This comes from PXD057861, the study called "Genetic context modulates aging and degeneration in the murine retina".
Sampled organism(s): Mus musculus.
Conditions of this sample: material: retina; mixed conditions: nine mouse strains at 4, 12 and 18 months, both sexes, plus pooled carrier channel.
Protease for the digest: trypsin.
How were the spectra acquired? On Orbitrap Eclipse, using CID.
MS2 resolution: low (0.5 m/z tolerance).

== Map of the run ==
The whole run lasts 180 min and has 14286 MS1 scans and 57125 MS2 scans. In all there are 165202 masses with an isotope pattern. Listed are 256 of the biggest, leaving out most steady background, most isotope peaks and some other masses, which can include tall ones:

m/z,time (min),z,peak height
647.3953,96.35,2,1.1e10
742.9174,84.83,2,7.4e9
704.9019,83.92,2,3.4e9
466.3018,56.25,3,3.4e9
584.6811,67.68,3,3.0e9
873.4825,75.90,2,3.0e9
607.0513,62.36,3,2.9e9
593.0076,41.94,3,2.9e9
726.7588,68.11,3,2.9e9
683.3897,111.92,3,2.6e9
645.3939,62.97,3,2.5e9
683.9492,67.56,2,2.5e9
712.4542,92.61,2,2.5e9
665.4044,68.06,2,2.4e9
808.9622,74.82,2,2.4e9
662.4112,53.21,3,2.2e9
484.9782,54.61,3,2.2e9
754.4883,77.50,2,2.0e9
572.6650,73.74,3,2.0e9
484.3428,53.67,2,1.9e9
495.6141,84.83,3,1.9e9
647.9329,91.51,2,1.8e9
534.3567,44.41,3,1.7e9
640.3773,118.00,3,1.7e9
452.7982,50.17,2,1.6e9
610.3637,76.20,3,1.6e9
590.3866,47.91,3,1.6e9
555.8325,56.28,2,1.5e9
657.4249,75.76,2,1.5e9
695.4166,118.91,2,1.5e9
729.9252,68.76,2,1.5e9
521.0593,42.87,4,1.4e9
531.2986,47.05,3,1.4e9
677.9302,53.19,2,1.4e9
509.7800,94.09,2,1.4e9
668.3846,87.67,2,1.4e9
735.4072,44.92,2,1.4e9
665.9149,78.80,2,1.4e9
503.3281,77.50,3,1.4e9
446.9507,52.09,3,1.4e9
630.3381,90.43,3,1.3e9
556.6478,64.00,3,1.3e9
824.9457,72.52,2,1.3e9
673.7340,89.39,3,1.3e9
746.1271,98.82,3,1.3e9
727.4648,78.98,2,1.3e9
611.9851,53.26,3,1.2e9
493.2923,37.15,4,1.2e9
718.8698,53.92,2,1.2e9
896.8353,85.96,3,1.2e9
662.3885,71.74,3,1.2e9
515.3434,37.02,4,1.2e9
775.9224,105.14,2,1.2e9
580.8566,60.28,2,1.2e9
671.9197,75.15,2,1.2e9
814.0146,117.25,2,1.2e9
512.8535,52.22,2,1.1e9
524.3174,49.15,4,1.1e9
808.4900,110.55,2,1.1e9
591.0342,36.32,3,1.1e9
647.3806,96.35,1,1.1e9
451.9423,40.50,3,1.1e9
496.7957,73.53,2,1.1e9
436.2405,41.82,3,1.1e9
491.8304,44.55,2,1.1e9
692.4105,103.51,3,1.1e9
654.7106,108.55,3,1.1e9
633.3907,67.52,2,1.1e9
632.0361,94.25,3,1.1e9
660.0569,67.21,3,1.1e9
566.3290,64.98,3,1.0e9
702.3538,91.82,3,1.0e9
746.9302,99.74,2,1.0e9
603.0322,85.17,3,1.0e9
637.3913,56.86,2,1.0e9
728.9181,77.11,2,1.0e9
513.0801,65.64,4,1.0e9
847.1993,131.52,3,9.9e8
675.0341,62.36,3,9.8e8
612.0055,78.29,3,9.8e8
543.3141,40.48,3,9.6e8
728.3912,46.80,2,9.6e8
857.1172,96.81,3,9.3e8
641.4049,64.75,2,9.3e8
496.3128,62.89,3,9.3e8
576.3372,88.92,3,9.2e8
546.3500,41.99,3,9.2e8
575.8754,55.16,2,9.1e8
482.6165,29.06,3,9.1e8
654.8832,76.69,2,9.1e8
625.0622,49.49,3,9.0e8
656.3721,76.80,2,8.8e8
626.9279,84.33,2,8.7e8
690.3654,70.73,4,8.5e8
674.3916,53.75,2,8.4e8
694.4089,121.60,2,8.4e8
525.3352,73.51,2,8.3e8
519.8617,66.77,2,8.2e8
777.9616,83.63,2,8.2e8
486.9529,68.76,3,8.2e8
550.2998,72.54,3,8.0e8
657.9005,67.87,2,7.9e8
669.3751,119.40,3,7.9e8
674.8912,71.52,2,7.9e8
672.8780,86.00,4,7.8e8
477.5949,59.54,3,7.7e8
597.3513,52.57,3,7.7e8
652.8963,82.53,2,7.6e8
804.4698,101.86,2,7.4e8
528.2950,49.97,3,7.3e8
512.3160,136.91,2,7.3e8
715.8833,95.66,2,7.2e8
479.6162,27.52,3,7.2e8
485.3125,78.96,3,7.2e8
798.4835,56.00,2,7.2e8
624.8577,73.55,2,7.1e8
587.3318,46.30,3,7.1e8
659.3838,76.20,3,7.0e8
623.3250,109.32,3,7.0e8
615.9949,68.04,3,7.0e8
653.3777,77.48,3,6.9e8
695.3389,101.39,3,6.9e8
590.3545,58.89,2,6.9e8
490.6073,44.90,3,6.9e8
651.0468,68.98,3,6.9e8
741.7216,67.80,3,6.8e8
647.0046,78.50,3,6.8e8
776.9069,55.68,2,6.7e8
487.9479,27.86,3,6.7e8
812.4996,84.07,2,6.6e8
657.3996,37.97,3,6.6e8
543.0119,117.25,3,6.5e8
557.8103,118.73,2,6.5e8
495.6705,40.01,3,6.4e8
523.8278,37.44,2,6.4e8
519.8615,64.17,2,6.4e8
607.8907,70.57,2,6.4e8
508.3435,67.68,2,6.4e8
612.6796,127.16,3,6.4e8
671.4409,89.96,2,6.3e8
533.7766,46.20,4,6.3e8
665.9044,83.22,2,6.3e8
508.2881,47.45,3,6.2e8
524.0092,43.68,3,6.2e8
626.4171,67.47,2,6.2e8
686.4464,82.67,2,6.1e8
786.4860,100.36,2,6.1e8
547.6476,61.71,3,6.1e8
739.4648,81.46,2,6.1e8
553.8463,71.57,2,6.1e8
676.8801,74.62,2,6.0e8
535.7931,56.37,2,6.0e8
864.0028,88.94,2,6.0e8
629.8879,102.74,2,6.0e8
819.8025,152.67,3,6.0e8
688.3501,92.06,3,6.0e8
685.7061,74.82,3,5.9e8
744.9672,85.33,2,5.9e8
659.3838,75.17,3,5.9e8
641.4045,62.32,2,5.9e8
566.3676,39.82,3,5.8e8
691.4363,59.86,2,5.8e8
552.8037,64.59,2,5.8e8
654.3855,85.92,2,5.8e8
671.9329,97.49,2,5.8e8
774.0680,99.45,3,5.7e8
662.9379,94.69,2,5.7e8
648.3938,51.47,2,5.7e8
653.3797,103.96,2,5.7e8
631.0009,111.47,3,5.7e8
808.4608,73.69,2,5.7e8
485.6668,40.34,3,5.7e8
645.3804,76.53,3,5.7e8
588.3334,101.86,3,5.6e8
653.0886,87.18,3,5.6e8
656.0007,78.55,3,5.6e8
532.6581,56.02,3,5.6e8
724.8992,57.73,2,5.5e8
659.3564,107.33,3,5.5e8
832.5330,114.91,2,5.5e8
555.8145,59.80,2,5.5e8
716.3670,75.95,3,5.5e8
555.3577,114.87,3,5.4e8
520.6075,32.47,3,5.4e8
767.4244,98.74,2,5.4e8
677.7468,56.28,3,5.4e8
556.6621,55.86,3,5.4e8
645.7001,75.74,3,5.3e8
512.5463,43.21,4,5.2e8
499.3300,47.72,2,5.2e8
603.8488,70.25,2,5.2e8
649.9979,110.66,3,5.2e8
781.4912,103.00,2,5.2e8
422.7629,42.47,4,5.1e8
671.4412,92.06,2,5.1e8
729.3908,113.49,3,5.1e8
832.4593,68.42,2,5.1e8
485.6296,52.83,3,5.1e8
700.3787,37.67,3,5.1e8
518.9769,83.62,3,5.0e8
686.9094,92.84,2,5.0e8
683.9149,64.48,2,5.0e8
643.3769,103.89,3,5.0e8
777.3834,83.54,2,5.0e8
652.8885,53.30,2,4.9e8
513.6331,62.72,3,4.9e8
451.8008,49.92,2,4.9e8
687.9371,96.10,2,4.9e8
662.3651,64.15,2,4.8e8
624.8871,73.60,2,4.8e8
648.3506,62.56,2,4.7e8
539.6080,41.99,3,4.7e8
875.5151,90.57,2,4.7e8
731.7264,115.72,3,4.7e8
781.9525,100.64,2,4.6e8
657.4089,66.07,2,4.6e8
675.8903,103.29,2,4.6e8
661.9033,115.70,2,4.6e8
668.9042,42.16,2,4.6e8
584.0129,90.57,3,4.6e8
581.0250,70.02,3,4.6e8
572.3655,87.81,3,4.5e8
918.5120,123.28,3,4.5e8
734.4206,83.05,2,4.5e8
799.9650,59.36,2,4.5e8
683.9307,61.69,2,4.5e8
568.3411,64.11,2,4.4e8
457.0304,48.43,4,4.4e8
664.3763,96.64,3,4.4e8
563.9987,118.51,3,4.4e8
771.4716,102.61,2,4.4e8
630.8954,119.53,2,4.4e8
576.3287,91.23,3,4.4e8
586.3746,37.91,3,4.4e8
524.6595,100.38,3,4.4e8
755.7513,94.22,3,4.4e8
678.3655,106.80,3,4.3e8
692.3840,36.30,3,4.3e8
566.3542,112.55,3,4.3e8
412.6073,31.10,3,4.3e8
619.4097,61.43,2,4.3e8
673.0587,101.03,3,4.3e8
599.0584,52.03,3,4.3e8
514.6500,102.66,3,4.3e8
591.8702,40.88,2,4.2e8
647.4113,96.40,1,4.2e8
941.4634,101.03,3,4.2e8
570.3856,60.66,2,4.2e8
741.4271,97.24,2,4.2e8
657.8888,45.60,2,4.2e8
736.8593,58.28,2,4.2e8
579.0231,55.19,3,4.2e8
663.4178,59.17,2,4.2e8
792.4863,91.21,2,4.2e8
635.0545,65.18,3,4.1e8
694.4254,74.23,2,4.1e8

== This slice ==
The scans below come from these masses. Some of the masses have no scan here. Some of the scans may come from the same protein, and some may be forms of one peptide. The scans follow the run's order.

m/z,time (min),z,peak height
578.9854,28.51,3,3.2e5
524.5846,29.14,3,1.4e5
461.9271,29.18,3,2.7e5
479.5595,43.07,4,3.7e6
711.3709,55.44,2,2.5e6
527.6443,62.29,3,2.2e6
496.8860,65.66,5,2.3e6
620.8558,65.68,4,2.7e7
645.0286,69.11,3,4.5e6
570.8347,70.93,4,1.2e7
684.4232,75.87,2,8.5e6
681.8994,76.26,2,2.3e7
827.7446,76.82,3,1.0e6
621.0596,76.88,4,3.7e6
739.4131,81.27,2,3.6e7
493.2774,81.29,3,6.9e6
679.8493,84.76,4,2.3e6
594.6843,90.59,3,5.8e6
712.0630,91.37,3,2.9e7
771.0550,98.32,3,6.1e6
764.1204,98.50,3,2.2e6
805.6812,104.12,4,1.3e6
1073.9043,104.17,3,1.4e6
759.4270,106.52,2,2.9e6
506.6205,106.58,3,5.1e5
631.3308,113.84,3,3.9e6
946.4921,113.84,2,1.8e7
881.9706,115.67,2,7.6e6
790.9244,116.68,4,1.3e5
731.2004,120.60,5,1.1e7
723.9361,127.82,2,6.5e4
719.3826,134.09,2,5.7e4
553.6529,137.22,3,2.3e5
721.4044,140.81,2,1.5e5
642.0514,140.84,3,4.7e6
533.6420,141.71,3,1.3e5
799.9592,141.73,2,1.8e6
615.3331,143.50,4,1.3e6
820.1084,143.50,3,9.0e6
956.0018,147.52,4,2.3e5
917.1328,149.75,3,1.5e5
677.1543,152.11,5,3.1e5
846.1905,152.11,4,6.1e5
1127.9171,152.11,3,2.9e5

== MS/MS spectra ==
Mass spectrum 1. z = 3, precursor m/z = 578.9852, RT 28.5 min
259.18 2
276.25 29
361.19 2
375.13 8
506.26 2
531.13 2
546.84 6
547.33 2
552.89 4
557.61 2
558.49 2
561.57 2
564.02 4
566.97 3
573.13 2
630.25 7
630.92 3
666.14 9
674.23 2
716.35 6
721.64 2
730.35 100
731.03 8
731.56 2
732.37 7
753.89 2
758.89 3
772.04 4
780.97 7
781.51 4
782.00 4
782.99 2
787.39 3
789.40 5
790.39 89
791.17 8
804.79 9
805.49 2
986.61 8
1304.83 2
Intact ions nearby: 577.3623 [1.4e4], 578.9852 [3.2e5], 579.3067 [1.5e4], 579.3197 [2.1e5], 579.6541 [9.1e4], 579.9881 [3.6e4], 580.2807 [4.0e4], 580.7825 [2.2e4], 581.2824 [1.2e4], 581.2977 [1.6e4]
Annotation: 276.25 (y2 +TR) | 674.23 (y6) | 986.61 (y9 +PSQ) | 506.26 (b2 +[+304.2071]-NS) | 375.13 (b4++ +SR) | 630.25 (b9++) | 666.14 (b10++ +A) | 730.35 (b11++ +E) | 780.97 (b12++ +T) | 732.37 (b4-NH3) | 772.04 (b12-H2O++) | 573.13 (precursor-H2O+++)
Potential peptides: {"[+304.2071]-NSSRPSQVVAETR": "very strong"}

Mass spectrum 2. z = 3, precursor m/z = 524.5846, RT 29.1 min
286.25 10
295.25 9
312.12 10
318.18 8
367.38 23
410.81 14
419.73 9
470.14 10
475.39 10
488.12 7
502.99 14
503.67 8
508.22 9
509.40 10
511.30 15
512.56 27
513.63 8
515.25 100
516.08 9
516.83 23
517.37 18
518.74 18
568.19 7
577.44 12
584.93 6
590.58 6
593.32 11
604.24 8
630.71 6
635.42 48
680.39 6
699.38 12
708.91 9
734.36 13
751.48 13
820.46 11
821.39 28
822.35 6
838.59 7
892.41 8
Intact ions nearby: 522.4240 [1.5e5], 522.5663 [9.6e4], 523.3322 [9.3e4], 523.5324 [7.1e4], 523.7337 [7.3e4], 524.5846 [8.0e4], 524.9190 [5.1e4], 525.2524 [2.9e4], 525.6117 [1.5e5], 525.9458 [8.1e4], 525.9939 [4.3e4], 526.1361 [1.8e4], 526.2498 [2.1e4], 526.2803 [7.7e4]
Annotation: 312.12 (y2 +HR) | 475.39 (y3 +Y) | 635.42 (y4 +C[+57.0215]) | 318.18 (y4++) | 734.36 (y5 +V) | 821.39 (y6 +S) | 892.41 (y7 +A) | 593.32 (b3 +[+304.2071]-AGC[+57.0215]) | 680.39 (b4 +S) | 751.48 (b5 +A) | 838.59 (b6 +S) | 419.73 (b6++) | 630.71 (b9++ +VC[+57.0215]Y) | 699.38 (b10++ +H) | 295.25 (y2-NH3) | 820.46 (b6-H2O) | 518.74 (precursor-H2O+++) | 822.35 (y6 iso1)
Potential peptides: {"[+304.2071]-AGC[+57.0215]SASVC[+57.0215]YHR": "very strong"}

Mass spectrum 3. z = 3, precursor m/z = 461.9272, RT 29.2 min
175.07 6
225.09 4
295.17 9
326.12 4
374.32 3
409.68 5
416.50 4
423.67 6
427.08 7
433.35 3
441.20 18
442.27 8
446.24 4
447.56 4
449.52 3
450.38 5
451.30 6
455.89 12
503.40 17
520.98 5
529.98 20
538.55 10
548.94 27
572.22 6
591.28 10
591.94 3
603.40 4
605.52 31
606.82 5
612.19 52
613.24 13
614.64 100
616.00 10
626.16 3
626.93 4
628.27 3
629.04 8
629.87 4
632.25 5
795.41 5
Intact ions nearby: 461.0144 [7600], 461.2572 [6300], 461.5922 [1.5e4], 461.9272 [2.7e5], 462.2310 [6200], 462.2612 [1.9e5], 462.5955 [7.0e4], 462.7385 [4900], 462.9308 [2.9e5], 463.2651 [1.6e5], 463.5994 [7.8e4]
Annotation: 175.07 (y1 +R) | 503.40 (y5) | 632.25 (y6 +E) | 795.41 (y7 +Y) | 433.35 (b1 +[+304.2071]-Q) | 295.17 (b2++ +R) | 441.20 (b4++ +YE) | 548.94 (b7++ +SAG) | 605.52 (b8++ +L) | 572.22 (b2-NH3) | 455.89 (precursor-H2O+++)
Potential peptides: {"[+304.2071]-QRYESAGLR": "very strong"}

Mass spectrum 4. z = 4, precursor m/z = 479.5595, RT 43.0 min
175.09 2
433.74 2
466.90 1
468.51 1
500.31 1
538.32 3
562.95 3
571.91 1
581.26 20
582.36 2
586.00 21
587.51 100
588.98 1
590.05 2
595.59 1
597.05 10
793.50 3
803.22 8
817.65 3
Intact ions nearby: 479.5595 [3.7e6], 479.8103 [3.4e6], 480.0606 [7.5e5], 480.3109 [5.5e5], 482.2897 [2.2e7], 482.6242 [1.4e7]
Annotation: none made
Potential peptides: unassigned

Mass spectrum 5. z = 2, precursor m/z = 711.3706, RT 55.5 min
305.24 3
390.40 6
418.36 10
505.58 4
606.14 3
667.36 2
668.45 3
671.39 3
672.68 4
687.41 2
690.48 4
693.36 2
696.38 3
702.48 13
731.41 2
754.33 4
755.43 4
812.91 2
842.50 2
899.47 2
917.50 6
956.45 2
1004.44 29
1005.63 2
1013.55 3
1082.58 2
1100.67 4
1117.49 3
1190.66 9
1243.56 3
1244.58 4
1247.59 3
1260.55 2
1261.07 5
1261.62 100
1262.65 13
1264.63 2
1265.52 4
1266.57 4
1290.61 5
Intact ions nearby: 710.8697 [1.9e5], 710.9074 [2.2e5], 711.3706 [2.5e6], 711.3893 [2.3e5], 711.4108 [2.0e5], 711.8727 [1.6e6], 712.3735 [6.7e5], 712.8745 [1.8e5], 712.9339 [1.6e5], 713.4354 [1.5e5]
Annotation: 754.33 (y8) | 917.50 (y9 +Y) | 1004.44 (y10 +S) | 418.36 (b1 +[+304.2071]-I) | 505.58 (b2 +S) | 668.45 (b3 +Y) | 842.50 (b5 +SS) | 1013.55 (b8 +GGG) | 1100.67 (b9 +S) | 1247.59 (b10 +F) | 305.24 (y2-NH3) | 1082.58 (b9-H2O) | 390.40 (a1) | 702.48 (precursor-H2O++) | 1005.63 (y10 iso1)
Potential peptides: {"[+304.2071]-ISYSSGGGSFR": "very strong"}

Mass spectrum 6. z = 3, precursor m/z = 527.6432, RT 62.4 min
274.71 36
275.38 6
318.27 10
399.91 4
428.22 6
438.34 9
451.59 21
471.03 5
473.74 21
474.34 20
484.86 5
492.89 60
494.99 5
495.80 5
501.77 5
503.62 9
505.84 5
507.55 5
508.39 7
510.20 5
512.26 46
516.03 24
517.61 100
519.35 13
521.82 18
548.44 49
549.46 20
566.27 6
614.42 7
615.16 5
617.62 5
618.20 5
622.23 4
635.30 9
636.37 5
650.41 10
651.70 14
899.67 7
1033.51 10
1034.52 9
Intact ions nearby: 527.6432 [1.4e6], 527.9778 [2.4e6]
Annotation: 451.59 (y1 +K[+304.2071]) | 548.44 (y2 +P) | 274.71 (y2++) | 635.30 (y3 +S) | 318.27 (y3++) | 438.34 (b5++) | 473.74 (b6++ +A) | 1033.51 (b7 +S) | 517.61 (b7++) | 614.42 (b3-NH3) | 508.39 (b7-H2O++) | 521.82 (precursor-H2O+++) | 549.46 (y2 iso1) | 636.37 (y3 iso1)
Potential peptides: {"[+304.2071]-NLVEDASPK[+304.2071]": "strong"}

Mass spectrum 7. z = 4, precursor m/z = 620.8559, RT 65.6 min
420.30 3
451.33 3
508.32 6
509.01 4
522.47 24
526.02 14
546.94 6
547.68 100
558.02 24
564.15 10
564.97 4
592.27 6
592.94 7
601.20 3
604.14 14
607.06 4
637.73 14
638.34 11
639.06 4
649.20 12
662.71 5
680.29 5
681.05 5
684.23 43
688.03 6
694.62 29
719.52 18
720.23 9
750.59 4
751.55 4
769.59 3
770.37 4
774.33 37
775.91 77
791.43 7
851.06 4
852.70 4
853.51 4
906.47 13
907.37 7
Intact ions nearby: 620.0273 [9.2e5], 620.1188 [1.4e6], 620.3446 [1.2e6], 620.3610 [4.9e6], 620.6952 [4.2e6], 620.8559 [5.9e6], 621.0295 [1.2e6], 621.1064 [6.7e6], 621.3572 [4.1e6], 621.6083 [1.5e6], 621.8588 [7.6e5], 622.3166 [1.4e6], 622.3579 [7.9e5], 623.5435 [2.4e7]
Annotation: 451.33 (y1 +K[+304.2071]) | 547.68 (y4++ +PIK[+304.2071]) | 604.14 (y5++ +I) | 684.23 (y6++ +C[+57.0215]) | 719.52 (y7++ +A) | 526.02 (y8+++ +H) | 564.15 (y9+++ +D) | 420.30 (b1 +[+304.2071]-D) | 791.43 (b4 +LEE) | 906.47 (b5 +D) | 522.47 (b6++ +H) | 558.02 (b7++ +A) | 637.73 (b8++ +C[+57.0215]) | 694.62 (b9++ +I) | 907.37 (b5 iso1)
Potential peptides: {"[+304.2071]-DLEEDHAC[+57.0215]IPIK[+304.2071]K[+304.2071]": "very strong"}

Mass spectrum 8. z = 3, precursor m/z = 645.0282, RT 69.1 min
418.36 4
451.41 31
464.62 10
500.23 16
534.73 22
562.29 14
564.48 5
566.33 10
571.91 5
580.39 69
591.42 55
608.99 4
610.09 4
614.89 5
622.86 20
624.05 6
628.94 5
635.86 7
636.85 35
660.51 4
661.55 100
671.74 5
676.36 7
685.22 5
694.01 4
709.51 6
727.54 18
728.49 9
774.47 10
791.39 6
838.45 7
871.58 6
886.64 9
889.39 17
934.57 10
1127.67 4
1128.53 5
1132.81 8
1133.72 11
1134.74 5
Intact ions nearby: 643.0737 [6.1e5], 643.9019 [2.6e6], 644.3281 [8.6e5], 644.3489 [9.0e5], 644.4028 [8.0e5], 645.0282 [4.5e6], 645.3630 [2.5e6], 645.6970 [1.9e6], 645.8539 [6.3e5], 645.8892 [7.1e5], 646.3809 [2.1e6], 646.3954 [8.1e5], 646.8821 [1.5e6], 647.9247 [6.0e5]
Annotation: 451.41 (y1 +K[+304.2071]) | 564.48 (y2 +I) | 661.55 (y3 +P) | 774.47 (y4 +I) | 934.57 (y5 +C[+57.0215]) | 694.01 (y9++) | 418.36 (b1 +[+304.2071]-L) | 676.36 (b3 +EE) | 791.39 (b4 +D) | 464.62 (b5++ +H) | 500.23 (b6++ +A) | 580.39 (b7++ +C[+57.0215]) | 636.85 (b8++ +I)
Potential peptides: {"[+304.2071]-LEEDHAC[+57.0215]IPIK[+304.2071]": "very strong"}

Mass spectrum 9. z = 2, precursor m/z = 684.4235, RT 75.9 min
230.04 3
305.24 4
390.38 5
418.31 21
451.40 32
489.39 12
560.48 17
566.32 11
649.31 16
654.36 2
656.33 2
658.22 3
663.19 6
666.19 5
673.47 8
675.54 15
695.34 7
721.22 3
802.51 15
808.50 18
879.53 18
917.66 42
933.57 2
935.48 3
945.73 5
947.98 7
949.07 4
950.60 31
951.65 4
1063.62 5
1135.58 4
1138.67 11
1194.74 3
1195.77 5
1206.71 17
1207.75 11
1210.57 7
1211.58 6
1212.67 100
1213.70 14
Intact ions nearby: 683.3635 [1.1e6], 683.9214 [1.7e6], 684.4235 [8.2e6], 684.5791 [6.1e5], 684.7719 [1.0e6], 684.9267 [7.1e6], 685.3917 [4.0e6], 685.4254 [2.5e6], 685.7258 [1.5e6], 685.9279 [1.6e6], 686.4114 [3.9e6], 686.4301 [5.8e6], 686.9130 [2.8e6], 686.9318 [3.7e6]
Annotation: 451.40 (y1 +K[+304.2071]) | 566.32 (y2 +D) | 695.34 (y3 +E) | 808.50 (y4 +L) | 879.53 (y5 +A) | 950.60 (y6 +A) | 418.31 (b1 +[+304.2071]-L) | 489.39 (b2 +A) | 560.48 (b3 +A) | 673.47 (b4 +L) | 802.51 (b5 +E) | 917.66 (b6 +D) | 933.57 (y6-NH3) | 390.38 (a1) | 675.54 (precursor-H2O++) | 951.65 (y6 iso1)
Potential peptides: {"[+304.2071]-LAALEDK[+304.2071]": "very strong"}

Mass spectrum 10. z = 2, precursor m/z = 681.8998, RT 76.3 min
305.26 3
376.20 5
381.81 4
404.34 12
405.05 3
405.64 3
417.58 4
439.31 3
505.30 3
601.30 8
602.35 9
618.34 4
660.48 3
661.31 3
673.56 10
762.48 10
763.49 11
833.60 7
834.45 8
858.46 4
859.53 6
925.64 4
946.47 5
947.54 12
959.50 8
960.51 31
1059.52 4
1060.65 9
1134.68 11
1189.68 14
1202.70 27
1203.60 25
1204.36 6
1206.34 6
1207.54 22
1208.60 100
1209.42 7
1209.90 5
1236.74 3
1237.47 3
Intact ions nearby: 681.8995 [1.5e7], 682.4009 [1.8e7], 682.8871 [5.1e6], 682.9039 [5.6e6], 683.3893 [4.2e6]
Annotation: 601.30 (y5) | 858.46 (y8 +GAE) | 959.50 (y9 +T) | 404.34 (b1 +[+304.2071]-V) | 505.30 (b2 +T) | 762.48 (b5 +GAE) | 833.60 (b6 +A) | 946.47 (b7 +L) | 1059.52 (b8 +L) | 376.20 (a1)
Potential peptides: {"[+304.2071]-VTGAEALLER": "strong"}

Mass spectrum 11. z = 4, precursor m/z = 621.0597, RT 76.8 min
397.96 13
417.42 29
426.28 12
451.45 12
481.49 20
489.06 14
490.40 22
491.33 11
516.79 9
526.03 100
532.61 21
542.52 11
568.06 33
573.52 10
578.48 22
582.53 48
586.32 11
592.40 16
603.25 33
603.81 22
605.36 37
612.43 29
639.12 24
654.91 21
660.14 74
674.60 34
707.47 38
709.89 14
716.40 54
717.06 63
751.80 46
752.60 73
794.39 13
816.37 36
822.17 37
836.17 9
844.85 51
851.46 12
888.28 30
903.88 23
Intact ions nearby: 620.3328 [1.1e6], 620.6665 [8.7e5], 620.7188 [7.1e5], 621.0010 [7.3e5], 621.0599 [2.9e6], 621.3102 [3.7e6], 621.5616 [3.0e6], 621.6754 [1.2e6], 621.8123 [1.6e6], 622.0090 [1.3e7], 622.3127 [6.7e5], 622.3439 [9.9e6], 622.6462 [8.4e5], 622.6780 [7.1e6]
Annotation: 605.36 (y5) | 489.06 (y8++ +HYA) | 532.61 (y9++ +S) | 568.06 (y10++ +A) | 603.25 (y11++ +A) | 660.14 (y12++ +L) | 716.40 (y13++ +L) | 751.80 (y14++ +A) | 816.37 (y15++ +Q) | 844.85 (y16++ +G) | 888.28 (y17++ +S) | 578.48 (b3 +[+304.2071]-SAD) | 707.47 (b4 +E) | 794.39 (b5 +S) | 851.46 (b6 +G) | 639.12 (b10++) | 674.60 (b11++ +A) | 709.89 (b12++ +A) | 822.17 (b14++ +SH) | 903.88 (b15++ +Y)
Potential peptides: {"[+304.2071]-SADESGQALLAASHYASDEVR": "very strong"}

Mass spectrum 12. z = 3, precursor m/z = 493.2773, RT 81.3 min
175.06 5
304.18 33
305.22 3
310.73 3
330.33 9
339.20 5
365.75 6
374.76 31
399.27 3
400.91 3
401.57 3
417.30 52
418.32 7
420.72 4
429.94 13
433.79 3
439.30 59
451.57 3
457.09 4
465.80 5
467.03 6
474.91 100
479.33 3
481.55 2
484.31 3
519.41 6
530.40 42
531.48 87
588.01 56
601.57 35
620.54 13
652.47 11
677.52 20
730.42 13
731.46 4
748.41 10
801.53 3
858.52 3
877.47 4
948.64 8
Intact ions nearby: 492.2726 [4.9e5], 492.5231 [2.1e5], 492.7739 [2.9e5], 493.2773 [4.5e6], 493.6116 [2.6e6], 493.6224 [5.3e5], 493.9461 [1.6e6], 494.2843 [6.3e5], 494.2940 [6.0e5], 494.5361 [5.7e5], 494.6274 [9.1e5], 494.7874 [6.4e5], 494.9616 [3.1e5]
Compared with scan 10, the neutral mass is about 115.03 Da heavier. Recurring here: scan 10's y5 and y8. Moved by the same mass: scan 10's b1 to 519.41 (b2 here), b2 to 620.54 (b3 here), b5 to 877.47 (b6 here), b6 to 948.64 (b7 here).
Annotation: 175.06 (y1 +R) | 304.18 (y2 +E) | 417.30 (y3 +L) | 530.40 (y4 +L) | 601.57 (y5 +A) | 730.42 (y6 +E) | 801.53 (y7 +A) | 401.57 (y7++) | 858.52 (y8 +G) | 429.94 (y8++) | 519.41 (b2 +[+304.2071]-DV) | 620.54 (b3 +T) | 677.52 (b4 +G) | 748.41 (b5 +A) | 374.76 (b5++) | 877.47 (b6 +E) | 439.30 (b6++) | 948.64 (b7 +A) | 474.91 (b7++) | 531.48 (b8++ +L) | 588.01 (b9++ +L) | 652.47 (b10++ +E) | 399.27 (y3-H2O) | 465.80 (b7-H2O++) | 418.32 (y3 iso1) | 731.46 (y6 iso1)
Potential peptides: {"[+304.2071]-DVTGAEALLER": "very strong"}

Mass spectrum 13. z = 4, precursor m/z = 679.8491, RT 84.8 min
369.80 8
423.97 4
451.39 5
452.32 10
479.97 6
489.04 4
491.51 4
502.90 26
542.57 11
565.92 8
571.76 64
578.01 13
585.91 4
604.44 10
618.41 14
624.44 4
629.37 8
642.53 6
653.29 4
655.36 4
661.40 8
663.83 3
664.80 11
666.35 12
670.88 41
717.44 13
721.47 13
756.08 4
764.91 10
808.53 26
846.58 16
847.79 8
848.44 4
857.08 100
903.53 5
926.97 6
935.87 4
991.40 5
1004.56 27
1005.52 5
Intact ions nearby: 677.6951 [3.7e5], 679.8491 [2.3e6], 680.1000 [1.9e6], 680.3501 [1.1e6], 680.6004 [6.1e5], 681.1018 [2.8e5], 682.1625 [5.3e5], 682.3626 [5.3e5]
Annotation: 451.39 (y1 +K[+304.2071]) | 369.80 (y3++ +MR) | 578.01 (y7++) | 642.53 (y8++ +E) | 764.91 (y11++ +SAS) | 808.53 (y12++ +S) | 857.08 (y13++ +P) | 571.76 (y13+++) | 935.87 (y15++ +GT) | 491.51 (b1 +[+304.2071]-W) | 604.44 (b2 +L) | 846.58 (b4 +LE) | 903.53 (b5 +G) | 1004.56 (b6 +T) | 502.90 (b6++) | 629.37 (b9-H2O++) | 664.80 (b10-H2O++) | 717.44 (b3 or b11++) | 721.47 (y10++ or y3-NH3) | 1005.52 (b6 iso1)
Potential peptides: {"[+304.2071]-WLLEGTPSSASEGDEDMRK[+304.2071]": "very strong"}

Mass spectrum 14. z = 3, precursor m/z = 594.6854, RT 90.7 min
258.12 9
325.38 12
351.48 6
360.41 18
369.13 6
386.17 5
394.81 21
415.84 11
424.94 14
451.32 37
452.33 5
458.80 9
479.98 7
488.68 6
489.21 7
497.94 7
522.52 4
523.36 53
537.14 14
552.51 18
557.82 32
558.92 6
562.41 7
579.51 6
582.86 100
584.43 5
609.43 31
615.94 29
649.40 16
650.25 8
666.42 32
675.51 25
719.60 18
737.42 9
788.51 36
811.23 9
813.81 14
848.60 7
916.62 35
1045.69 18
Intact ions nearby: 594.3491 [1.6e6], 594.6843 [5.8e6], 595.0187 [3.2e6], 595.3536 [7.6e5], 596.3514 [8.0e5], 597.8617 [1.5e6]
Annotation: 451.32 (y1 +K[+304.2071]) | 552.51 (y2 +T) | 609.43 (y3 +G) | 737.42 (y4 +Q) | 497.94 (y6++ +QE) | 562.41 (b2 +[+304.2071]-WA) | 675.51 (b3 +L) | 788.51 (b4 +L) | 394.81 (b4++) | 916.62 (b5 +Q) | 458.80 (b5++) | 1045.69 (b6 +E) | 523.36 (b6++) | 615.94 (b8++ +QG) | 666.42 (b9++ +T) | 848.60 (y5-H2O) | 424.94 (y5-H2O++) | 452.33 (y1 iso1)
Potential peptides: {"[+304.2071]-WALLQEQGTK[+304.2071]": "very strong"}

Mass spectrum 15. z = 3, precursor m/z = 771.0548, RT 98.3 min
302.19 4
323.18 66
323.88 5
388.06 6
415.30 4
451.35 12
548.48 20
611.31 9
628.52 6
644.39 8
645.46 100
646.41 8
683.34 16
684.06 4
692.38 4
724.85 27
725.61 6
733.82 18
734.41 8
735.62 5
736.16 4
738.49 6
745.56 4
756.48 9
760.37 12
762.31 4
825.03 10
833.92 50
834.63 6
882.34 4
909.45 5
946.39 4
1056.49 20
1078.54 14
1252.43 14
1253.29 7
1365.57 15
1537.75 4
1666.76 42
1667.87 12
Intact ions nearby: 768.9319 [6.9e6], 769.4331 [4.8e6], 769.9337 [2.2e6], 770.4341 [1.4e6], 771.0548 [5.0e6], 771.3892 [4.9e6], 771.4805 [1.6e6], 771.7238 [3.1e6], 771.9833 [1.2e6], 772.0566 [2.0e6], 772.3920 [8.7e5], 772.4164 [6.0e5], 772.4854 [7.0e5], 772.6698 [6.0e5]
Annotation: 760.37 (y14++) | 946.39 (y17++ +ENE) | 825.03 (y15++ or b12++)
Potential peptides: {"[+304.2071]-LENELEMAQQSAGGRDTR picked at isotope +2": "moderate"}

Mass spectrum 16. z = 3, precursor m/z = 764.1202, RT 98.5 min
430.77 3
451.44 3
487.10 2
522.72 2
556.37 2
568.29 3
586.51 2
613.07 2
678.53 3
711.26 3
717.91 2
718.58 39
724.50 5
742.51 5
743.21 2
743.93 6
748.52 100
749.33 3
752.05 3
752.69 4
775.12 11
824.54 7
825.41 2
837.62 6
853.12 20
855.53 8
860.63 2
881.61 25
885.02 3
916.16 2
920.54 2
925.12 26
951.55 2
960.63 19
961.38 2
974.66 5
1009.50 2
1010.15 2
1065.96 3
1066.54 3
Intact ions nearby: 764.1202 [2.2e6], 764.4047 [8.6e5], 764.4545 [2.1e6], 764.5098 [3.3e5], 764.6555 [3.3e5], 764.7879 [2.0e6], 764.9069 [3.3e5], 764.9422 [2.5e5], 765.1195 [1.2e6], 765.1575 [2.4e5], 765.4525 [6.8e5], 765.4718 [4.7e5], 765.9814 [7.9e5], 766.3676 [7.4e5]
Annotation: 451.44 (y1 +K[+304.2071]) | 748.52 (y4 +LLA) | 974.66 (y6 +PE) | 556.37 (y7++ +H) | 718.58 (y10++ +PNI) | 775.12 (y11++ +L) | 824.54 (y12++ +V) | 853.12 (y13++ +G) | 881.61 (y14++ +G) | 925.12 (y15++ +S) | 960.63 (y16++ +A) | 586.51 (b7) | 742.51 (b9 +GV) | 855.53 (b10 +L) | 1066.54 (b12 +PN) | 885.02 (b18++) | 860.63 (y5-NH3) | 568.29 (b7-H2O) | 724.50 (b9-H2O) | 749.33 (y4 iso1)
Potential peptides: {"GVTIASGGVLPNIHPELLAK[+304.2071]": "very strong"}

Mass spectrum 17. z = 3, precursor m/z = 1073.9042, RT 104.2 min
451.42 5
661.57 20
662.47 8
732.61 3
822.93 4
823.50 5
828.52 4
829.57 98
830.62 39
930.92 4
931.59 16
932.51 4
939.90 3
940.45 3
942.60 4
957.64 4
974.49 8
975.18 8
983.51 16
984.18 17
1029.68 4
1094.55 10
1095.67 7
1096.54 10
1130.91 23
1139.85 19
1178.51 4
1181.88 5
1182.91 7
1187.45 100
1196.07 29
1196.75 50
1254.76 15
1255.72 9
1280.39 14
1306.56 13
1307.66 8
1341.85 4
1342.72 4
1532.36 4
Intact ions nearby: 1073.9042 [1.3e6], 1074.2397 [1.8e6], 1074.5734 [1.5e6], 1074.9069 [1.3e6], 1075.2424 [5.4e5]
Annotation: 451.42 (y1 +K[+304.2071]) | 661.57 (y3 +PL) | 732.61 (y4 +A) | 829.57 (y5 +P) | 942.60 (y6 +I) | 1029.68 (y7 +S) | 1254.76 (y9 +PQ) | 1341.85 (y10 +S) | 957.64 (y15++) | 1094.55 (b6) | 1306.56 (b8 +PD) | 822.93 (b11++ +PIQ) | 939.90 (b13++ +SF) | 983.51 (b14++ +S) | 1139.85 (b17++ +PQS) | 1196.07 (b18++ +I) | 1280.39 (b20++ +PA) | 930.92 (b13-H2O++) | 974.49 (b14-H2O++) | 931.59 (b5 or b13-NH3++) | 1130.91 (b17-H2O++ or b17-NH3++) | 1187.45 (b18-H2O++ or b18-NH3++) | 662.47 (y3 iso1) | 830.62 (y5 iso1) | 1095.67 (b6 iso1) | 1255.72 (y9 iso1) | 1307.66 (b8 iso1) | 1342.72 (y10 iso1)
Potential peptides: {"[+304.2071]-MTEQHYPDPIQSFSPQSIPAPLK[+304.2071]": "very strong"}

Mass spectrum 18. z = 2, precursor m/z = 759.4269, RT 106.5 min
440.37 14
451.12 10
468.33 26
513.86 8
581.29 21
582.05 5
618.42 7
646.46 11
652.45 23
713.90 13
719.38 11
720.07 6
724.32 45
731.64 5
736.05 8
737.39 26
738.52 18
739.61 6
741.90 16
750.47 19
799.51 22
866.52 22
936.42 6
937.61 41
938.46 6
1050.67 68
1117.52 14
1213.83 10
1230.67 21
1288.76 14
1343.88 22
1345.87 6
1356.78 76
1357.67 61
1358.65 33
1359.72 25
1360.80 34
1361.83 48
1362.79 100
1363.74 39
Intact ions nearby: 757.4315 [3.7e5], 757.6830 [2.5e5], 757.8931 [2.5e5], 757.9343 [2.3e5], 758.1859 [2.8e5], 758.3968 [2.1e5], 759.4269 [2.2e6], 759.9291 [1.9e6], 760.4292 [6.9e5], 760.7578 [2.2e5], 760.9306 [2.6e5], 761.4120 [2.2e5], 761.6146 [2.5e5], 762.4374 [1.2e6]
Annotation: 618.42 (y5) | 719.38 (y6 +T) | 866.52 (y7 +F) | 937.61 (y8 +A) | 1050.67 (y9 +L) | 468.33 (b1 +[+304.2071]-Y) | 581.29 (b2 +L) | 652.45 (b3 +A) | 799.51 (b4 +F) | 1117.52 (b7 +TC[+57.0215]G) | 1230.67 (b8 +L) | 1343.88 (b9 +I) | 440.37 (a1 or y4-H2O) | 750.47 (precursor-H2O++) | 938.46 (y8 iso1)
Potential peptides: {"[+304.2071]-YLAFTC[+57.0215]GLIR": "very strong"}

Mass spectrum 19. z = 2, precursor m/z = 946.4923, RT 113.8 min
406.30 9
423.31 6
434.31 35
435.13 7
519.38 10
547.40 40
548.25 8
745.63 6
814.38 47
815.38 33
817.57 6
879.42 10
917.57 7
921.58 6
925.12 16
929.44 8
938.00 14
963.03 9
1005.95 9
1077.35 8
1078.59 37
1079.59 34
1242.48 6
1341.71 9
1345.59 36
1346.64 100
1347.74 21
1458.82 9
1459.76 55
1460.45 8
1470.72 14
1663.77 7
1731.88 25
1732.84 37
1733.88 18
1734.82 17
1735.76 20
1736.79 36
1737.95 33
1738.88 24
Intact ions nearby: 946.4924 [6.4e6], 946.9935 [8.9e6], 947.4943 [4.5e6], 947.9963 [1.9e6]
Annotation: 423.31 (y3 +FTR) | 814.38 (y6 +YVE) | 929.44 (y7 +D) | 1345.59 (y11) | 1458.82 (y12 +L) | 434.31 (b1 +[+304.2071]-E) | 547.40 (b2 +L) | 745.63 (b4 +PT) | 1078.59 (b7 +AFD) | 406.30 (a1) | 519.38 (a2) | 435.13 (b1 iso1) | 548.25 (b2 iso1)
Potential peptides: {"[+304.2071]-ELPTAFDYVEFTR": "very strong"}

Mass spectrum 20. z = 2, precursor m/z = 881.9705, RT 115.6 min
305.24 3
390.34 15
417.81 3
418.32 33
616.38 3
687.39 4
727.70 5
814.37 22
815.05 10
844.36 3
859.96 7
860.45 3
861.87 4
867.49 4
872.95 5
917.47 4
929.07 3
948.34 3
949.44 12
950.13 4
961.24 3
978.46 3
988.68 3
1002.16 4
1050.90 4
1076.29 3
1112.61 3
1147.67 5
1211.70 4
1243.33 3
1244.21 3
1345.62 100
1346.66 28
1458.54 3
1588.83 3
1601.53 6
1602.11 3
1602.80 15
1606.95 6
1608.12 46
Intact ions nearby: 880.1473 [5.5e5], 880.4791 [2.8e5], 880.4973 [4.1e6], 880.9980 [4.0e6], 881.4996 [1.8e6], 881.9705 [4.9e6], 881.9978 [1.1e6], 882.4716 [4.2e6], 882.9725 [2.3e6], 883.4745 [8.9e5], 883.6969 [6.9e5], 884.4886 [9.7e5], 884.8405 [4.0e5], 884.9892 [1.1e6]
Relative to scan 19, this peptide measures about 129.04 Da lighter. Shared peaks include scan 19's y6 and y11. Shifted by that mass: scan 19's b2 to 418.32 (b1 here), b4 to 616.38 (b3 here), b7 to 949.44 (b6 here).
Annotation: 814.37 (y6) | 1147.67 (y9 +AFD) | 1345.62 (y11 +PT) | 418.32 (b1 +[+304.2071]-L) | 616.38 (b3 +PT) | 687.39 (b4 +A) | 949.44 (b6 +FD) | 1112.61 (b7 +Y) | 1211.70 (b8 +V) | 1588.83 (b11 +EFT) | 390.34 (a1) | 872.95 (precursor-H2O++) | 1346.66 (y11 iso1)
Potential peptides: {"[+304.2071]-LPTAFDYVEFTR": "very strong"}

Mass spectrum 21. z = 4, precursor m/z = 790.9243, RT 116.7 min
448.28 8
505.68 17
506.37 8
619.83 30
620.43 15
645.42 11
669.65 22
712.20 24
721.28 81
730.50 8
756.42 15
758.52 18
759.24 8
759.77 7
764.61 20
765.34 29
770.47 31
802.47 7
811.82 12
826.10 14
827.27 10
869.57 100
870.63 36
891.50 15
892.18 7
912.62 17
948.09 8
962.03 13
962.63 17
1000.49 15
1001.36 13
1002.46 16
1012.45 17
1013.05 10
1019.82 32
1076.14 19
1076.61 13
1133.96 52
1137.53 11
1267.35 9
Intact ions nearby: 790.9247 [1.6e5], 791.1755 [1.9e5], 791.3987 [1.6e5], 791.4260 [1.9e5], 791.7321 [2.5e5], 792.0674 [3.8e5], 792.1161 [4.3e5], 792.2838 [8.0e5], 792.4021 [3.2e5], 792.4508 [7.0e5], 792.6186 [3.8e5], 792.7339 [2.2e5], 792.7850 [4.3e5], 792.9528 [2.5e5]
Annotation: 869.57 (y8) | 1000.49 (y9 +M) | 1137.53 (y10 +H) | 811.82 (y14++) | 912.62 (y16++ +SD) | 962.03 (y17++ +V) | 1019.82 (y18++ +D) | 1076.14 (y19++ +L) | 1133.96 (y20++ +D) | 756.42 (y20+++) | 645.42 (b3 +[+304.2071]-LLN) | 758.52 (b4 +L) | 448.28 (b5++ +H) | 505.68 (b6++ +D) | 619.83 (b8++ +LD) | 669.65 (b9++ +V) | 770.47 (b11++ +SD) | 891.50 (b13++ +NQ) | 948.09 (b14++ +L) | 1012.45 (b15++ +E) | 721.28 (b16+++ +H) | 802.47 (y14-H2O++) | 730.50 (a4) | 870.63 (y8 iso1)
Potential peptides: {"[+304.2071]-LLNLHDLDVSDNQLEHMPSVIQGLR": "very strong"}

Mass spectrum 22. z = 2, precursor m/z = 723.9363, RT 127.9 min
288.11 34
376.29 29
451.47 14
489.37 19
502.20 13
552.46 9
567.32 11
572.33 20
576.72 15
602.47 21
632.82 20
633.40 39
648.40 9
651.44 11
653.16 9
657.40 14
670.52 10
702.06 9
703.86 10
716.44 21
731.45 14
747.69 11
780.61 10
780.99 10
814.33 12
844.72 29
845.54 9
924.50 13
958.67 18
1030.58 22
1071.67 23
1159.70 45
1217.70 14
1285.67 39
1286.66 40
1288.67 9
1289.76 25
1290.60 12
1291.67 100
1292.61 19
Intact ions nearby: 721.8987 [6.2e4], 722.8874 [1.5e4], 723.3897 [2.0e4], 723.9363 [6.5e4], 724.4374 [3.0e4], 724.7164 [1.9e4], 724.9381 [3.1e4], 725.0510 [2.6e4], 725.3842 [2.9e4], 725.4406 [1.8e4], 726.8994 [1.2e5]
Annotation: 288.11 (y2 +LR) | 716.44 (y5 +LWE) | 958.67 (y7 +LE) | 1071.67 (y8 +L) | 376.29 (b1 +[+304.2071]-A) | 489.37 (b2 +L) | 602.47 (b3 +L) | 731.45 (b4 +E) | 844.72 (b5 +L) | 1030.58 (b6 +W) | 1159.70 (b7 +E)
Potential peptides: {"[+304.2071]-ALLELWELR": "very strong"}

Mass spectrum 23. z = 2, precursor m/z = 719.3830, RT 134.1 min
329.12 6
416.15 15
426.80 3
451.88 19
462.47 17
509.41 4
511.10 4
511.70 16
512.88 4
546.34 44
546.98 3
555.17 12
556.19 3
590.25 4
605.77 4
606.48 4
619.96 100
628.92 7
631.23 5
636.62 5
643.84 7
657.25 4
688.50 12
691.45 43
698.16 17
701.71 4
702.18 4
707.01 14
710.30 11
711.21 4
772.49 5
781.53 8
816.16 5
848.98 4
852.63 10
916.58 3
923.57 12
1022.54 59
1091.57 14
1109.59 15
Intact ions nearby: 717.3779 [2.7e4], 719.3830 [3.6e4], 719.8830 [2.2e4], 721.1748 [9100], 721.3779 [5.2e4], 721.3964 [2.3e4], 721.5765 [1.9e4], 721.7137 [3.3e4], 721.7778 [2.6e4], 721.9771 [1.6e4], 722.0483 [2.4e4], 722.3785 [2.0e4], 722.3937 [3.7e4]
Annotation: 329.12 (y2 +FY) | 416.15 (y3 +S) | 657.25 (y6 +AAV) | 781.53 (b4) | 852.63 (b5 +A) | 923.57 (b6 +A) | 1022.54 (b7 +V) | 1109.59 (b8 +S) | 1091.57 (b8-H2O) | 606.48 (a3) | 710.30 (precursor-H2O++)
Potential peptides: {"[+304.2071]-ELSFAAVSFY": "very strong"}

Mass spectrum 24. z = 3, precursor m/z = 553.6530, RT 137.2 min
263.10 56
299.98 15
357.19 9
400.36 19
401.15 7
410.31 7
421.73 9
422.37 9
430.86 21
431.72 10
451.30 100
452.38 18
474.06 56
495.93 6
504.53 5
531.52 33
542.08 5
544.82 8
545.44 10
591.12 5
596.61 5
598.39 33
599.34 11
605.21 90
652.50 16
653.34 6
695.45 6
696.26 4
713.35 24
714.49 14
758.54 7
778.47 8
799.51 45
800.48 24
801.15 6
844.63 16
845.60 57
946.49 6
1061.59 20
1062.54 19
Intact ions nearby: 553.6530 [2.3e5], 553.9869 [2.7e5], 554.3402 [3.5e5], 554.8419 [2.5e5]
Annotation: 451.30 (y1 +K[+304.2071]) | 598.39 (y2 +F) | 299.98 (y2++) | 713.35 (y3 +D) | 357.19 (y3++) | 430.86 (y4++ +F) | 504.53 (y5++ +F) | 652.50 (b3 +[+304.2071]-LSF) | 799.51 (b4 +F) | 400.36 (b4++) | 946.49 (b5 +F) | 474.06 (b5++) | 1061.59 (b6 +D) | 531.52 (b6++) | 605.21 (b7++ +F) | 695.45 (y3-H2O) | 421.73 (y4-H2O++) | 452.38 (y1 iso1) | 599.34 (y2 iso1) | 653.34 (b3 iso1) | 800.48 (b4 iso1)
Potential peptides: {"[+304.2071]-LSFFFDFK[+304.2071]": "very strong"}

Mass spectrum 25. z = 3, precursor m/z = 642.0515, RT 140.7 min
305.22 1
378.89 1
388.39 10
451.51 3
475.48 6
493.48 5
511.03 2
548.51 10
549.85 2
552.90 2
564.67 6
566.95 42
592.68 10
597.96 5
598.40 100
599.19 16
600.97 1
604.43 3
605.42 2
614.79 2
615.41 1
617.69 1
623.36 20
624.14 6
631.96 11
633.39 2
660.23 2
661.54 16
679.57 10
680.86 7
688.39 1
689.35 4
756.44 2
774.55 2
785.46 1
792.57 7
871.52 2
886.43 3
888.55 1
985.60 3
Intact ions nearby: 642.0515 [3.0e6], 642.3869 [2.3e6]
Annotation: 564.67 (y2 +K[+304.2071]L) | 679.57 (y3 +D) | 792.57 (y4 +L) | 475.48 (b2 +[+304.2071]-GI) | 756.44 (b5 +PAL) | 985.60 (b7 +DN) | 493.48 (b7++) | 566.95 (b8++ +F) | 623.36 (b9++ +L) | 661.54 (y3-H2O)
Potential peptides: {"[+304.2071]-GIPALDNFLDK[+304.2071]L": "very strong"}

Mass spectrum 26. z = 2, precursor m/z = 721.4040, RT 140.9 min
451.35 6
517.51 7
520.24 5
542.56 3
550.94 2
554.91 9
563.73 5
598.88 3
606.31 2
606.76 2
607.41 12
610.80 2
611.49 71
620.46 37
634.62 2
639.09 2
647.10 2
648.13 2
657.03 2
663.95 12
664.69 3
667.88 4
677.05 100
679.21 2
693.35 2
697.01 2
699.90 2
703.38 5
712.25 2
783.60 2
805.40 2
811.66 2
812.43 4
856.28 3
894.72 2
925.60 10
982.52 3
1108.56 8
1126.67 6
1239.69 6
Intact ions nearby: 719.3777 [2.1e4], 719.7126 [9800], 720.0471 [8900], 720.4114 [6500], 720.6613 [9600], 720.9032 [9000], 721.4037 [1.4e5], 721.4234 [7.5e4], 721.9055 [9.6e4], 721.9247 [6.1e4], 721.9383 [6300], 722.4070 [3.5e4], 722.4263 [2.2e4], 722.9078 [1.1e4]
Annotation: none made
Potential peptides: no confident match

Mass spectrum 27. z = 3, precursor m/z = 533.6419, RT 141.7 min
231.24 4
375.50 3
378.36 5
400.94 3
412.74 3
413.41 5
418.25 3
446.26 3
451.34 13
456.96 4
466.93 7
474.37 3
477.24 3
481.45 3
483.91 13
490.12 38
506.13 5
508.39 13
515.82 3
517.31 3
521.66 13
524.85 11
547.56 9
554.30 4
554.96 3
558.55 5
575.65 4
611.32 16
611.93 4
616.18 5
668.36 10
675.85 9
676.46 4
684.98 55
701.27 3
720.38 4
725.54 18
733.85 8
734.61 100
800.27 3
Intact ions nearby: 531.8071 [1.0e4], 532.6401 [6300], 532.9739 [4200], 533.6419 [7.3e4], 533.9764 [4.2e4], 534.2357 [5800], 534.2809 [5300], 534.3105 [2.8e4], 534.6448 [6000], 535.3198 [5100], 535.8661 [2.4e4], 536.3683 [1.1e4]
Annotation: 231.24 (y2 +VL) | 378.36 (y3 +F) | 506.13 (y5 +GA) | 418.25 (b1 +[+304.2071]-L) | 668.36 (b3 +YS) | 547.56 (b7++) | 611.32 (b9++ +GA) | 684.98 (b10++ +F) | 734.61 (b11++ +V) | 675.85 (b10-H2O++) | 725.54 (b11-H2O++)
Potential peptides: {"[+304.2071]-LYSPSQIGAFVL": "strong"}

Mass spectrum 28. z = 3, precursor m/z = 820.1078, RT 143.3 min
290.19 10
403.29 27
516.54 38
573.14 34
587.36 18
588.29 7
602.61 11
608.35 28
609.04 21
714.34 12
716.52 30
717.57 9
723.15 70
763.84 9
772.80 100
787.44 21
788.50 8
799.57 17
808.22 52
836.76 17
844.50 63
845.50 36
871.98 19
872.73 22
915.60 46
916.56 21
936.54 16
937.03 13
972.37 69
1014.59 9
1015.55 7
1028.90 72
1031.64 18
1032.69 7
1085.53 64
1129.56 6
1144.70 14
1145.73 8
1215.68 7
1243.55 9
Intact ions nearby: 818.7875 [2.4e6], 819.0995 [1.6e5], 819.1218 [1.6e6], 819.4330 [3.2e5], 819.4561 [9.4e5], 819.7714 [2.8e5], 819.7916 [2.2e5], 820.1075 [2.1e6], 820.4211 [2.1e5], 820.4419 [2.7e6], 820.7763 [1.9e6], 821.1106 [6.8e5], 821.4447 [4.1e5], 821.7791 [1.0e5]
Annotation: 290.19 (y2 +DR) | 403.29 (y3 +L) | 587.36 (y5 +AL) | 787.44 (y7 +AE) | 844.50 (y8 +G) | 915.60 (y9 +A) | 1014.59 (y10 +V) | 1129.56 (y11 +D) | 1243.55 (y12 +N) | 602.61 (b3 +[+304.2071]-ALI) | 1031.64 (b7) | 1144.70 (b8 +L) | 1215.68 (b9 +A) | 608.35 (b9++) | 723.15 (b11++ +ND) | 772.80 (b12++ +V) | 808.22 (b13++ +A) | 936.54 (b16++ +GAE) | 972.37 (b17++ +A) | 1028.90 (b18++ +L) | 1085.53 (b19++ +L) | 516.54 (y4 or b7++) | 716.52 (b4 or y6) | 836.76 (y16++ or b14++) | 871.98 (y17++ or b15++) | 588.29 (y5 iso1) | 788.50 (y7 iso1) | 845.50 (y8 iso1) | 916.56 (y9 iso1) | 1015.55 (y10 iso1) | 1032.69 (b7 iso1) | 1145.73 (b8 iso1)
Potential peptides: {"[+304.2071]-ALINADELANDVAGAEALLDR": "very strong"}

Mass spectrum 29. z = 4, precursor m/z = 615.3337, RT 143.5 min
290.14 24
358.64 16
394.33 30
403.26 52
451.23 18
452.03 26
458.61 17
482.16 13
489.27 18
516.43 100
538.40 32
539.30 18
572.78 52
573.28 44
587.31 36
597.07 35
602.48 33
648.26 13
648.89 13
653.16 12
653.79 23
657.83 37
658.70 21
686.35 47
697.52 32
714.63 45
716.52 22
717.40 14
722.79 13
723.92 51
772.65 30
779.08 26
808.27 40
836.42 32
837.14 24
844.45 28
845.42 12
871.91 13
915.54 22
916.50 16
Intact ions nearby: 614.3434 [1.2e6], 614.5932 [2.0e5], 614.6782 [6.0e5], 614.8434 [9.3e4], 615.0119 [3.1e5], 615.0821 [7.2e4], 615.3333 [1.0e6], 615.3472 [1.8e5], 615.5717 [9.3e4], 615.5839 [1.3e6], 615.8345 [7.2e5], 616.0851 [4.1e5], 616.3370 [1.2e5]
Same neutral mass as scan 28, at another charge and at about the same time. Recurring here: scan 28's b11++, b12++, b13++, y2, y3, y5, y8 and y9.
Annotation: 290.14 (y2 +DR) | 403.26 (y3 +L) | 516.43 (y4 +L) | 587.31 (y5 +A) | 844.45 (y8 +GAE) | 915.54 (y9 +A) | 657.83 (y13++) | 714.63 (y14++ +L) | 779.08 (y15++ +E) | 489.27 (b2 +[+304.2071]-AL) | 602.48 (b3 +I) | 722.79 (b11++) | 772.65 (b12++ +V) | 808.27 (b13++ +A) | 648.89 (y13-H2O++) | 394.33 (y7++ or b5++) | 716.52 (b4 or y6) | 836.42 (y16++ or b14++) | 871.91 (y17++ or b15++) | 845.42 (y8 iso1) | 916.50 (y9 iso1)
Potential peptides: {"[+304.2071]-ALINADELANDVAGAEALLDR": "very strong"}

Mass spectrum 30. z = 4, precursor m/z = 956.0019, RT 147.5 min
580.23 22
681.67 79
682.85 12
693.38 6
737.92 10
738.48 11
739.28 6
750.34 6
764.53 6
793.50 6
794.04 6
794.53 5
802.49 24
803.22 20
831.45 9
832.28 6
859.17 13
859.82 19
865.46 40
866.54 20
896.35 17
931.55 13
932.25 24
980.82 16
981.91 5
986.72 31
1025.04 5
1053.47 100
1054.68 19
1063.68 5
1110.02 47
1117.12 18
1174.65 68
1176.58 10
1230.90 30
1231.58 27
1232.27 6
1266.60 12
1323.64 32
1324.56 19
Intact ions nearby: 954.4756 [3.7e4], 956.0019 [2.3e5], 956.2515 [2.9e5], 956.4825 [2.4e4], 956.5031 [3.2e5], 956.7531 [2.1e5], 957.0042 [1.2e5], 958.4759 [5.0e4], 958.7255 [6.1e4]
Annotation: 831.45 (y14++) | 896.35 (y15++ +E) | 931.55 (y16++ +A) | 1053.47 (y18++ +WG) | 1110.02 (y19++ +I) | 1230.90 (y21++ +LE) | 1266.60 (y22++ +A) | 1323.64 (y23++ +N) | 580.23 (b2 +[+304.2071]-FQ) | 693.38 (b3 +L) | 750.34 (b4 +G) | 865.46 (b5 +D) | 1063.68 (b7 +PT) | 1176.58 (b8 +L) | 737.92 (b11++ +NAL) | 802.49 (b12++ +E) | 859.17 (b13++ +I) | 980.82 (b15++ +WG) | 866.54 (b5 iso1)
Potential peptides: {"[+304.2071]-FQLGDPTLNALEIWGAEYQESNALLLRPSDR": "strong"}

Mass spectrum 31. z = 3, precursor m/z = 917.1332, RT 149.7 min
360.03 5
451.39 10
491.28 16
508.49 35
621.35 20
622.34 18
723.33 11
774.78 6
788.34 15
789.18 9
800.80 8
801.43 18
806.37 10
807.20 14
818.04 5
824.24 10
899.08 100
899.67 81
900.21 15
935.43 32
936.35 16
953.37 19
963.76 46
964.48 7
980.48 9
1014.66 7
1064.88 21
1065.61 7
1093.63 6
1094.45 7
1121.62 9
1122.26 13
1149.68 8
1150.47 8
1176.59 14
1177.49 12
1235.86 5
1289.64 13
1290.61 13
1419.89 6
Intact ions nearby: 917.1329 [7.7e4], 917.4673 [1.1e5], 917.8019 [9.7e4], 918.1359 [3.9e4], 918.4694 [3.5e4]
Annotation: 451.39 (y1 +K[+304.2071]) | 508.49 (y2 +G) | 621.35 (y3 +L) | 964.48 (y6 +DDI) | 801.43 (y12++) | 899.08 (y14++ +PV) | 963.76 (y15++ +E) | 1064.88 (y17++ +TT) | 360.03 (b3 +[+42.0106]-STE) | 491.28 (b4 +M) | 723.33 (b6 +MT) | 824.24 (b7 +T) | 953.37 (b8 +E) | 1149.68 (b10 +PV) | 1150.47 (b21++) | 806.37 (b7-H2O) | 935.43 (b8-H2O) | 936.35 (b8-H2O iso1)
Potential peptides: {"[+42.0106]-STEMMTTEPVPPLELSDDILGK[+304.2071]": "very strong"}

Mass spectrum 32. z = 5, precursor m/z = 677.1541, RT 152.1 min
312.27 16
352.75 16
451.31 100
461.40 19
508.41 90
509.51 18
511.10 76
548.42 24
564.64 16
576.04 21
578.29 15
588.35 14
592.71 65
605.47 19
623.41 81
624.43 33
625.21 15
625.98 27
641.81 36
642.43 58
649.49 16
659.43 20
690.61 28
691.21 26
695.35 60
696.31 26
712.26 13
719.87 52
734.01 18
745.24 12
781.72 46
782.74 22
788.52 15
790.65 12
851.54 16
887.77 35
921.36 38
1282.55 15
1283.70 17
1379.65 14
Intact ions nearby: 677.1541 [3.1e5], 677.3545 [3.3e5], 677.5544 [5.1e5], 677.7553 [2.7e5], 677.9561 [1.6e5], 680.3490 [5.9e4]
Annotation: 451.31 (y1 +K[+304.2071]) | 508.41 (y2 +G) | 623.41 (y3 +D) | 312.27 (y3++) | 851.54 (y5 +EV) | 576.04 (y8++ +ADI) | 548.42 (b2 +[+304.2071]-DQ) | 695.35 (b3 +F) | 921.36 (b5 +PE) | 461.40 (b5++) | 1282.55 (b8 +VYV) | 641.81 (b8++) | 1379.65 (b9 +P) | 690.61 (b9++) | 790.65 (b11++ +TV) | 509.51 (y2 iso1) | 624.43 (y3 iso1) | 696.31 (b3 iso1)
Potential peptides: {"[+304.2071]-DQFPEVYVPTVFENYVADIEVDGK[+304.2071]": "strong"}

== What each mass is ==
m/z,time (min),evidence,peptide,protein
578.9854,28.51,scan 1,[+304.2071]-NSSRPSQVVAETR,Eef2
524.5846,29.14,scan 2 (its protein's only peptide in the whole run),[+304.2071]-AGC[+57.0215]SASVC[+57.0215]YHR,Antkmt (rests on one peptide)
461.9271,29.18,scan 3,[+304.2071]-QRYESAGLR,Pfas
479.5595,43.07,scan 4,unknown,-
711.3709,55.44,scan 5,[+304.2071]-ISYSSGGGSFR,"Krt5 (or a close relative), a contaminant"
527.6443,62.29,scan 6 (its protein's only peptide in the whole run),[+304.2071]-NLVEDASPK[+304.2071],Sphkap (rests on one peptide)
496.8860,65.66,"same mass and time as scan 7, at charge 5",[+304.2071]-DLEEDHAC[+57.0215]IPIK[+304.2071]K[+304.2071],Eef2
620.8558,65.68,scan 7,[+304.2071]-DLEEDHAC[+57.0215]IPIK[+304.2071]K[+304.2071],Eef2
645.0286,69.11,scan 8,[+304.2071]-LEEDHAC[+57.0215]IPIK[+304.2071],Eef2
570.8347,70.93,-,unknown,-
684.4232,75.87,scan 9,[+304.2071]-LAALEDK[+304.2071],Sptan1
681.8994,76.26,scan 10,[+304.2071]-VTGAEALLER,Sptan1
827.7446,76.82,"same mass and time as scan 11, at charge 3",[+304.2071]-SADESGQALLAASHYASDEVR,Sptan1
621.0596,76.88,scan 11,[+304.2071]-SADESGQALLAASHYASDEVR,Sptan1
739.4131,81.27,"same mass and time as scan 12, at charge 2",[+304.2071]-DVTGAEALLER,Sptan1
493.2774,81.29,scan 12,[+304.2071]-DVTGAEALLER,Sptan1
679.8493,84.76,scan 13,[+304.2071]-WLLEGTPSSASEGDEDMRK[+304.2071],Palm
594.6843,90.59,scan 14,[+304.2071]-WALLQEQGTK[+304.2071],"Krt5 (or a close relative), a contaminant"
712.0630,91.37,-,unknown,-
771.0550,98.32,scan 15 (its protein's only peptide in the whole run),[+304.2071]-LENELEMAQQSAGGRDTR picked at isotope +2 (uncertain),"Cep290, if the peptide is right (rests on one peptide)"
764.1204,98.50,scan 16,GVTIASGGVLPNIHPELLAK[+304.2071],Macroh2a1
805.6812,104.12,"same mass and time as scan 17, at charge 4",[+304.2071]-MTEQHYPDPIQSFSPQSIPAPLK[+304.2071],Pfas
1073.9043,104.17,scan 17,[+304.2071]-MTEQHYPDPIQSFSPQSIPAPLK[+304.2071],Pfas
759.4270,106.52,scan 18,[+304.2071]-YLAFTC[+57.0215]GLIR,Trappc6b
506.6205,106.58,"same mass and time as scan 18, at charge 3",[+304.2071]-YLAFTC[+57.0215]GLIR,Trappc6b
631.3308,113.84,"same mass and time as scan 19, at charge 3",[+304.2071]-ELPTAFDYVEFTR,Sptan1
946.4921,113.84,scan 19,[+304.2071]-ELPTAFDYVEFTR,Sptan1
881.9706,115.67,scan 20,[+304.2071]-LPTAFDYVEFTR,Sptan1
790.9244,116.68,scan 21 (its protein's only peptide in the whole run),[+304.2071]-LLNLHDLDVSDNQLEHMPSVIQGLR,Vasn (rests on one peptide)
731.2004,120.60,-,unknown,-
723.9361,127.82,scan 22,[+304.2071]-ALLELWELR,Sptan1
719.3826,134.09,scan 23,[+304.2071]-ELSFAAVSFY,Fasn
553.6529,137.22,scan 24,[+304.2071]-LSFFFDFK[+304.2071],Fasn
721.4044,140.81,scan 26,unknown,-
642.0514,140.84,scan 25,[+304.2071]-GIPALDNFLDK[+304.2071]L,Eef2
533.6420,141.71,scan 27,[+304.2071]-LYSPSQIGAFVL,Hspa9
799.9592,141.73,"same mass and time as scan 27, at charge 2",[+304.2071]-LYSPSQIGAFVL,Hspa9
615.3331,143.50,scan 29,[+304.2071]-ALINADELANDVAGAEALLDR,Sptan1
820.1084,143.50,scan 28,[+304.2071]-ALINADELANDVAGAEALLDR,Sptan1
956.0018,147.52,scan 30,[+304.2071]-FQLGDPTLNALEIWGAEYQESNALLLRPSDR,Pfas
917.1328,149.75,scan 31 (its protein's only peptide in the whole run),[+42.0106]-STEMMTTEPVPPLELSDDILGK[+304.2071],Ppp1r17 (rests on one peptide)
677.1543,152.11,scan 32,[+304.2071]-DQFPEVYVPTVFENYVADIEVDGK[+304.2071],Rhoa
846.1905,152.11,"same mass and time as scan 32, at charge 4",[+304.2071]-DQFPEVYVPTVFENYVADIEVDGK[+304.2071],Rhoa
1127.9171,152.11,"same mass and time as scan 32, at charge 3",[+304.2071]-DQFPEVYVPTVFENYVADIEVDGK[+304.2071],Rhoa

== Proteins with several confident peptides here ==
- Scans 1, 7, 8 and 25: 4 peptides of Elongation factor 2 (Eef2, P58252). These scans cover residues 560-572, 827-839 and 847-858 of its 858 residues.
- Scans 3, 17 and 30: 3 peptides of Phosphoribosylformylglycinamidine synthase (Pfas, Q5SUR0). These scans cover residues 149-171, 542-572 and 965-973 of its 1337 residues.
- Scans 5 and 14: 2 peptides of Keratin, type II cytoskeletal 5 (Krt5, Q922U2), a common contaminant. These scans cover residues 71-81 and 194-203 of its 580 residues. 1 of the peptides could also come from a close relative.
- Scans 9, 10, 11, 12, 19, 20, 22, 28 and 29: 8 peptides of Spectrin alpha chain, non-erythrocytic 1 (Sptan1, P16546). These scans cover residues 304-310, 382-402, 419-439, 451-459, 1370-1380 and 2455-2467 of its 2472 residues.
- Scans 23 and 24: 2 peptides of Fatty acid synthase (Fasn, P19096). These scans cover residues 144-151 and 2408-2417 of its 2504 residues.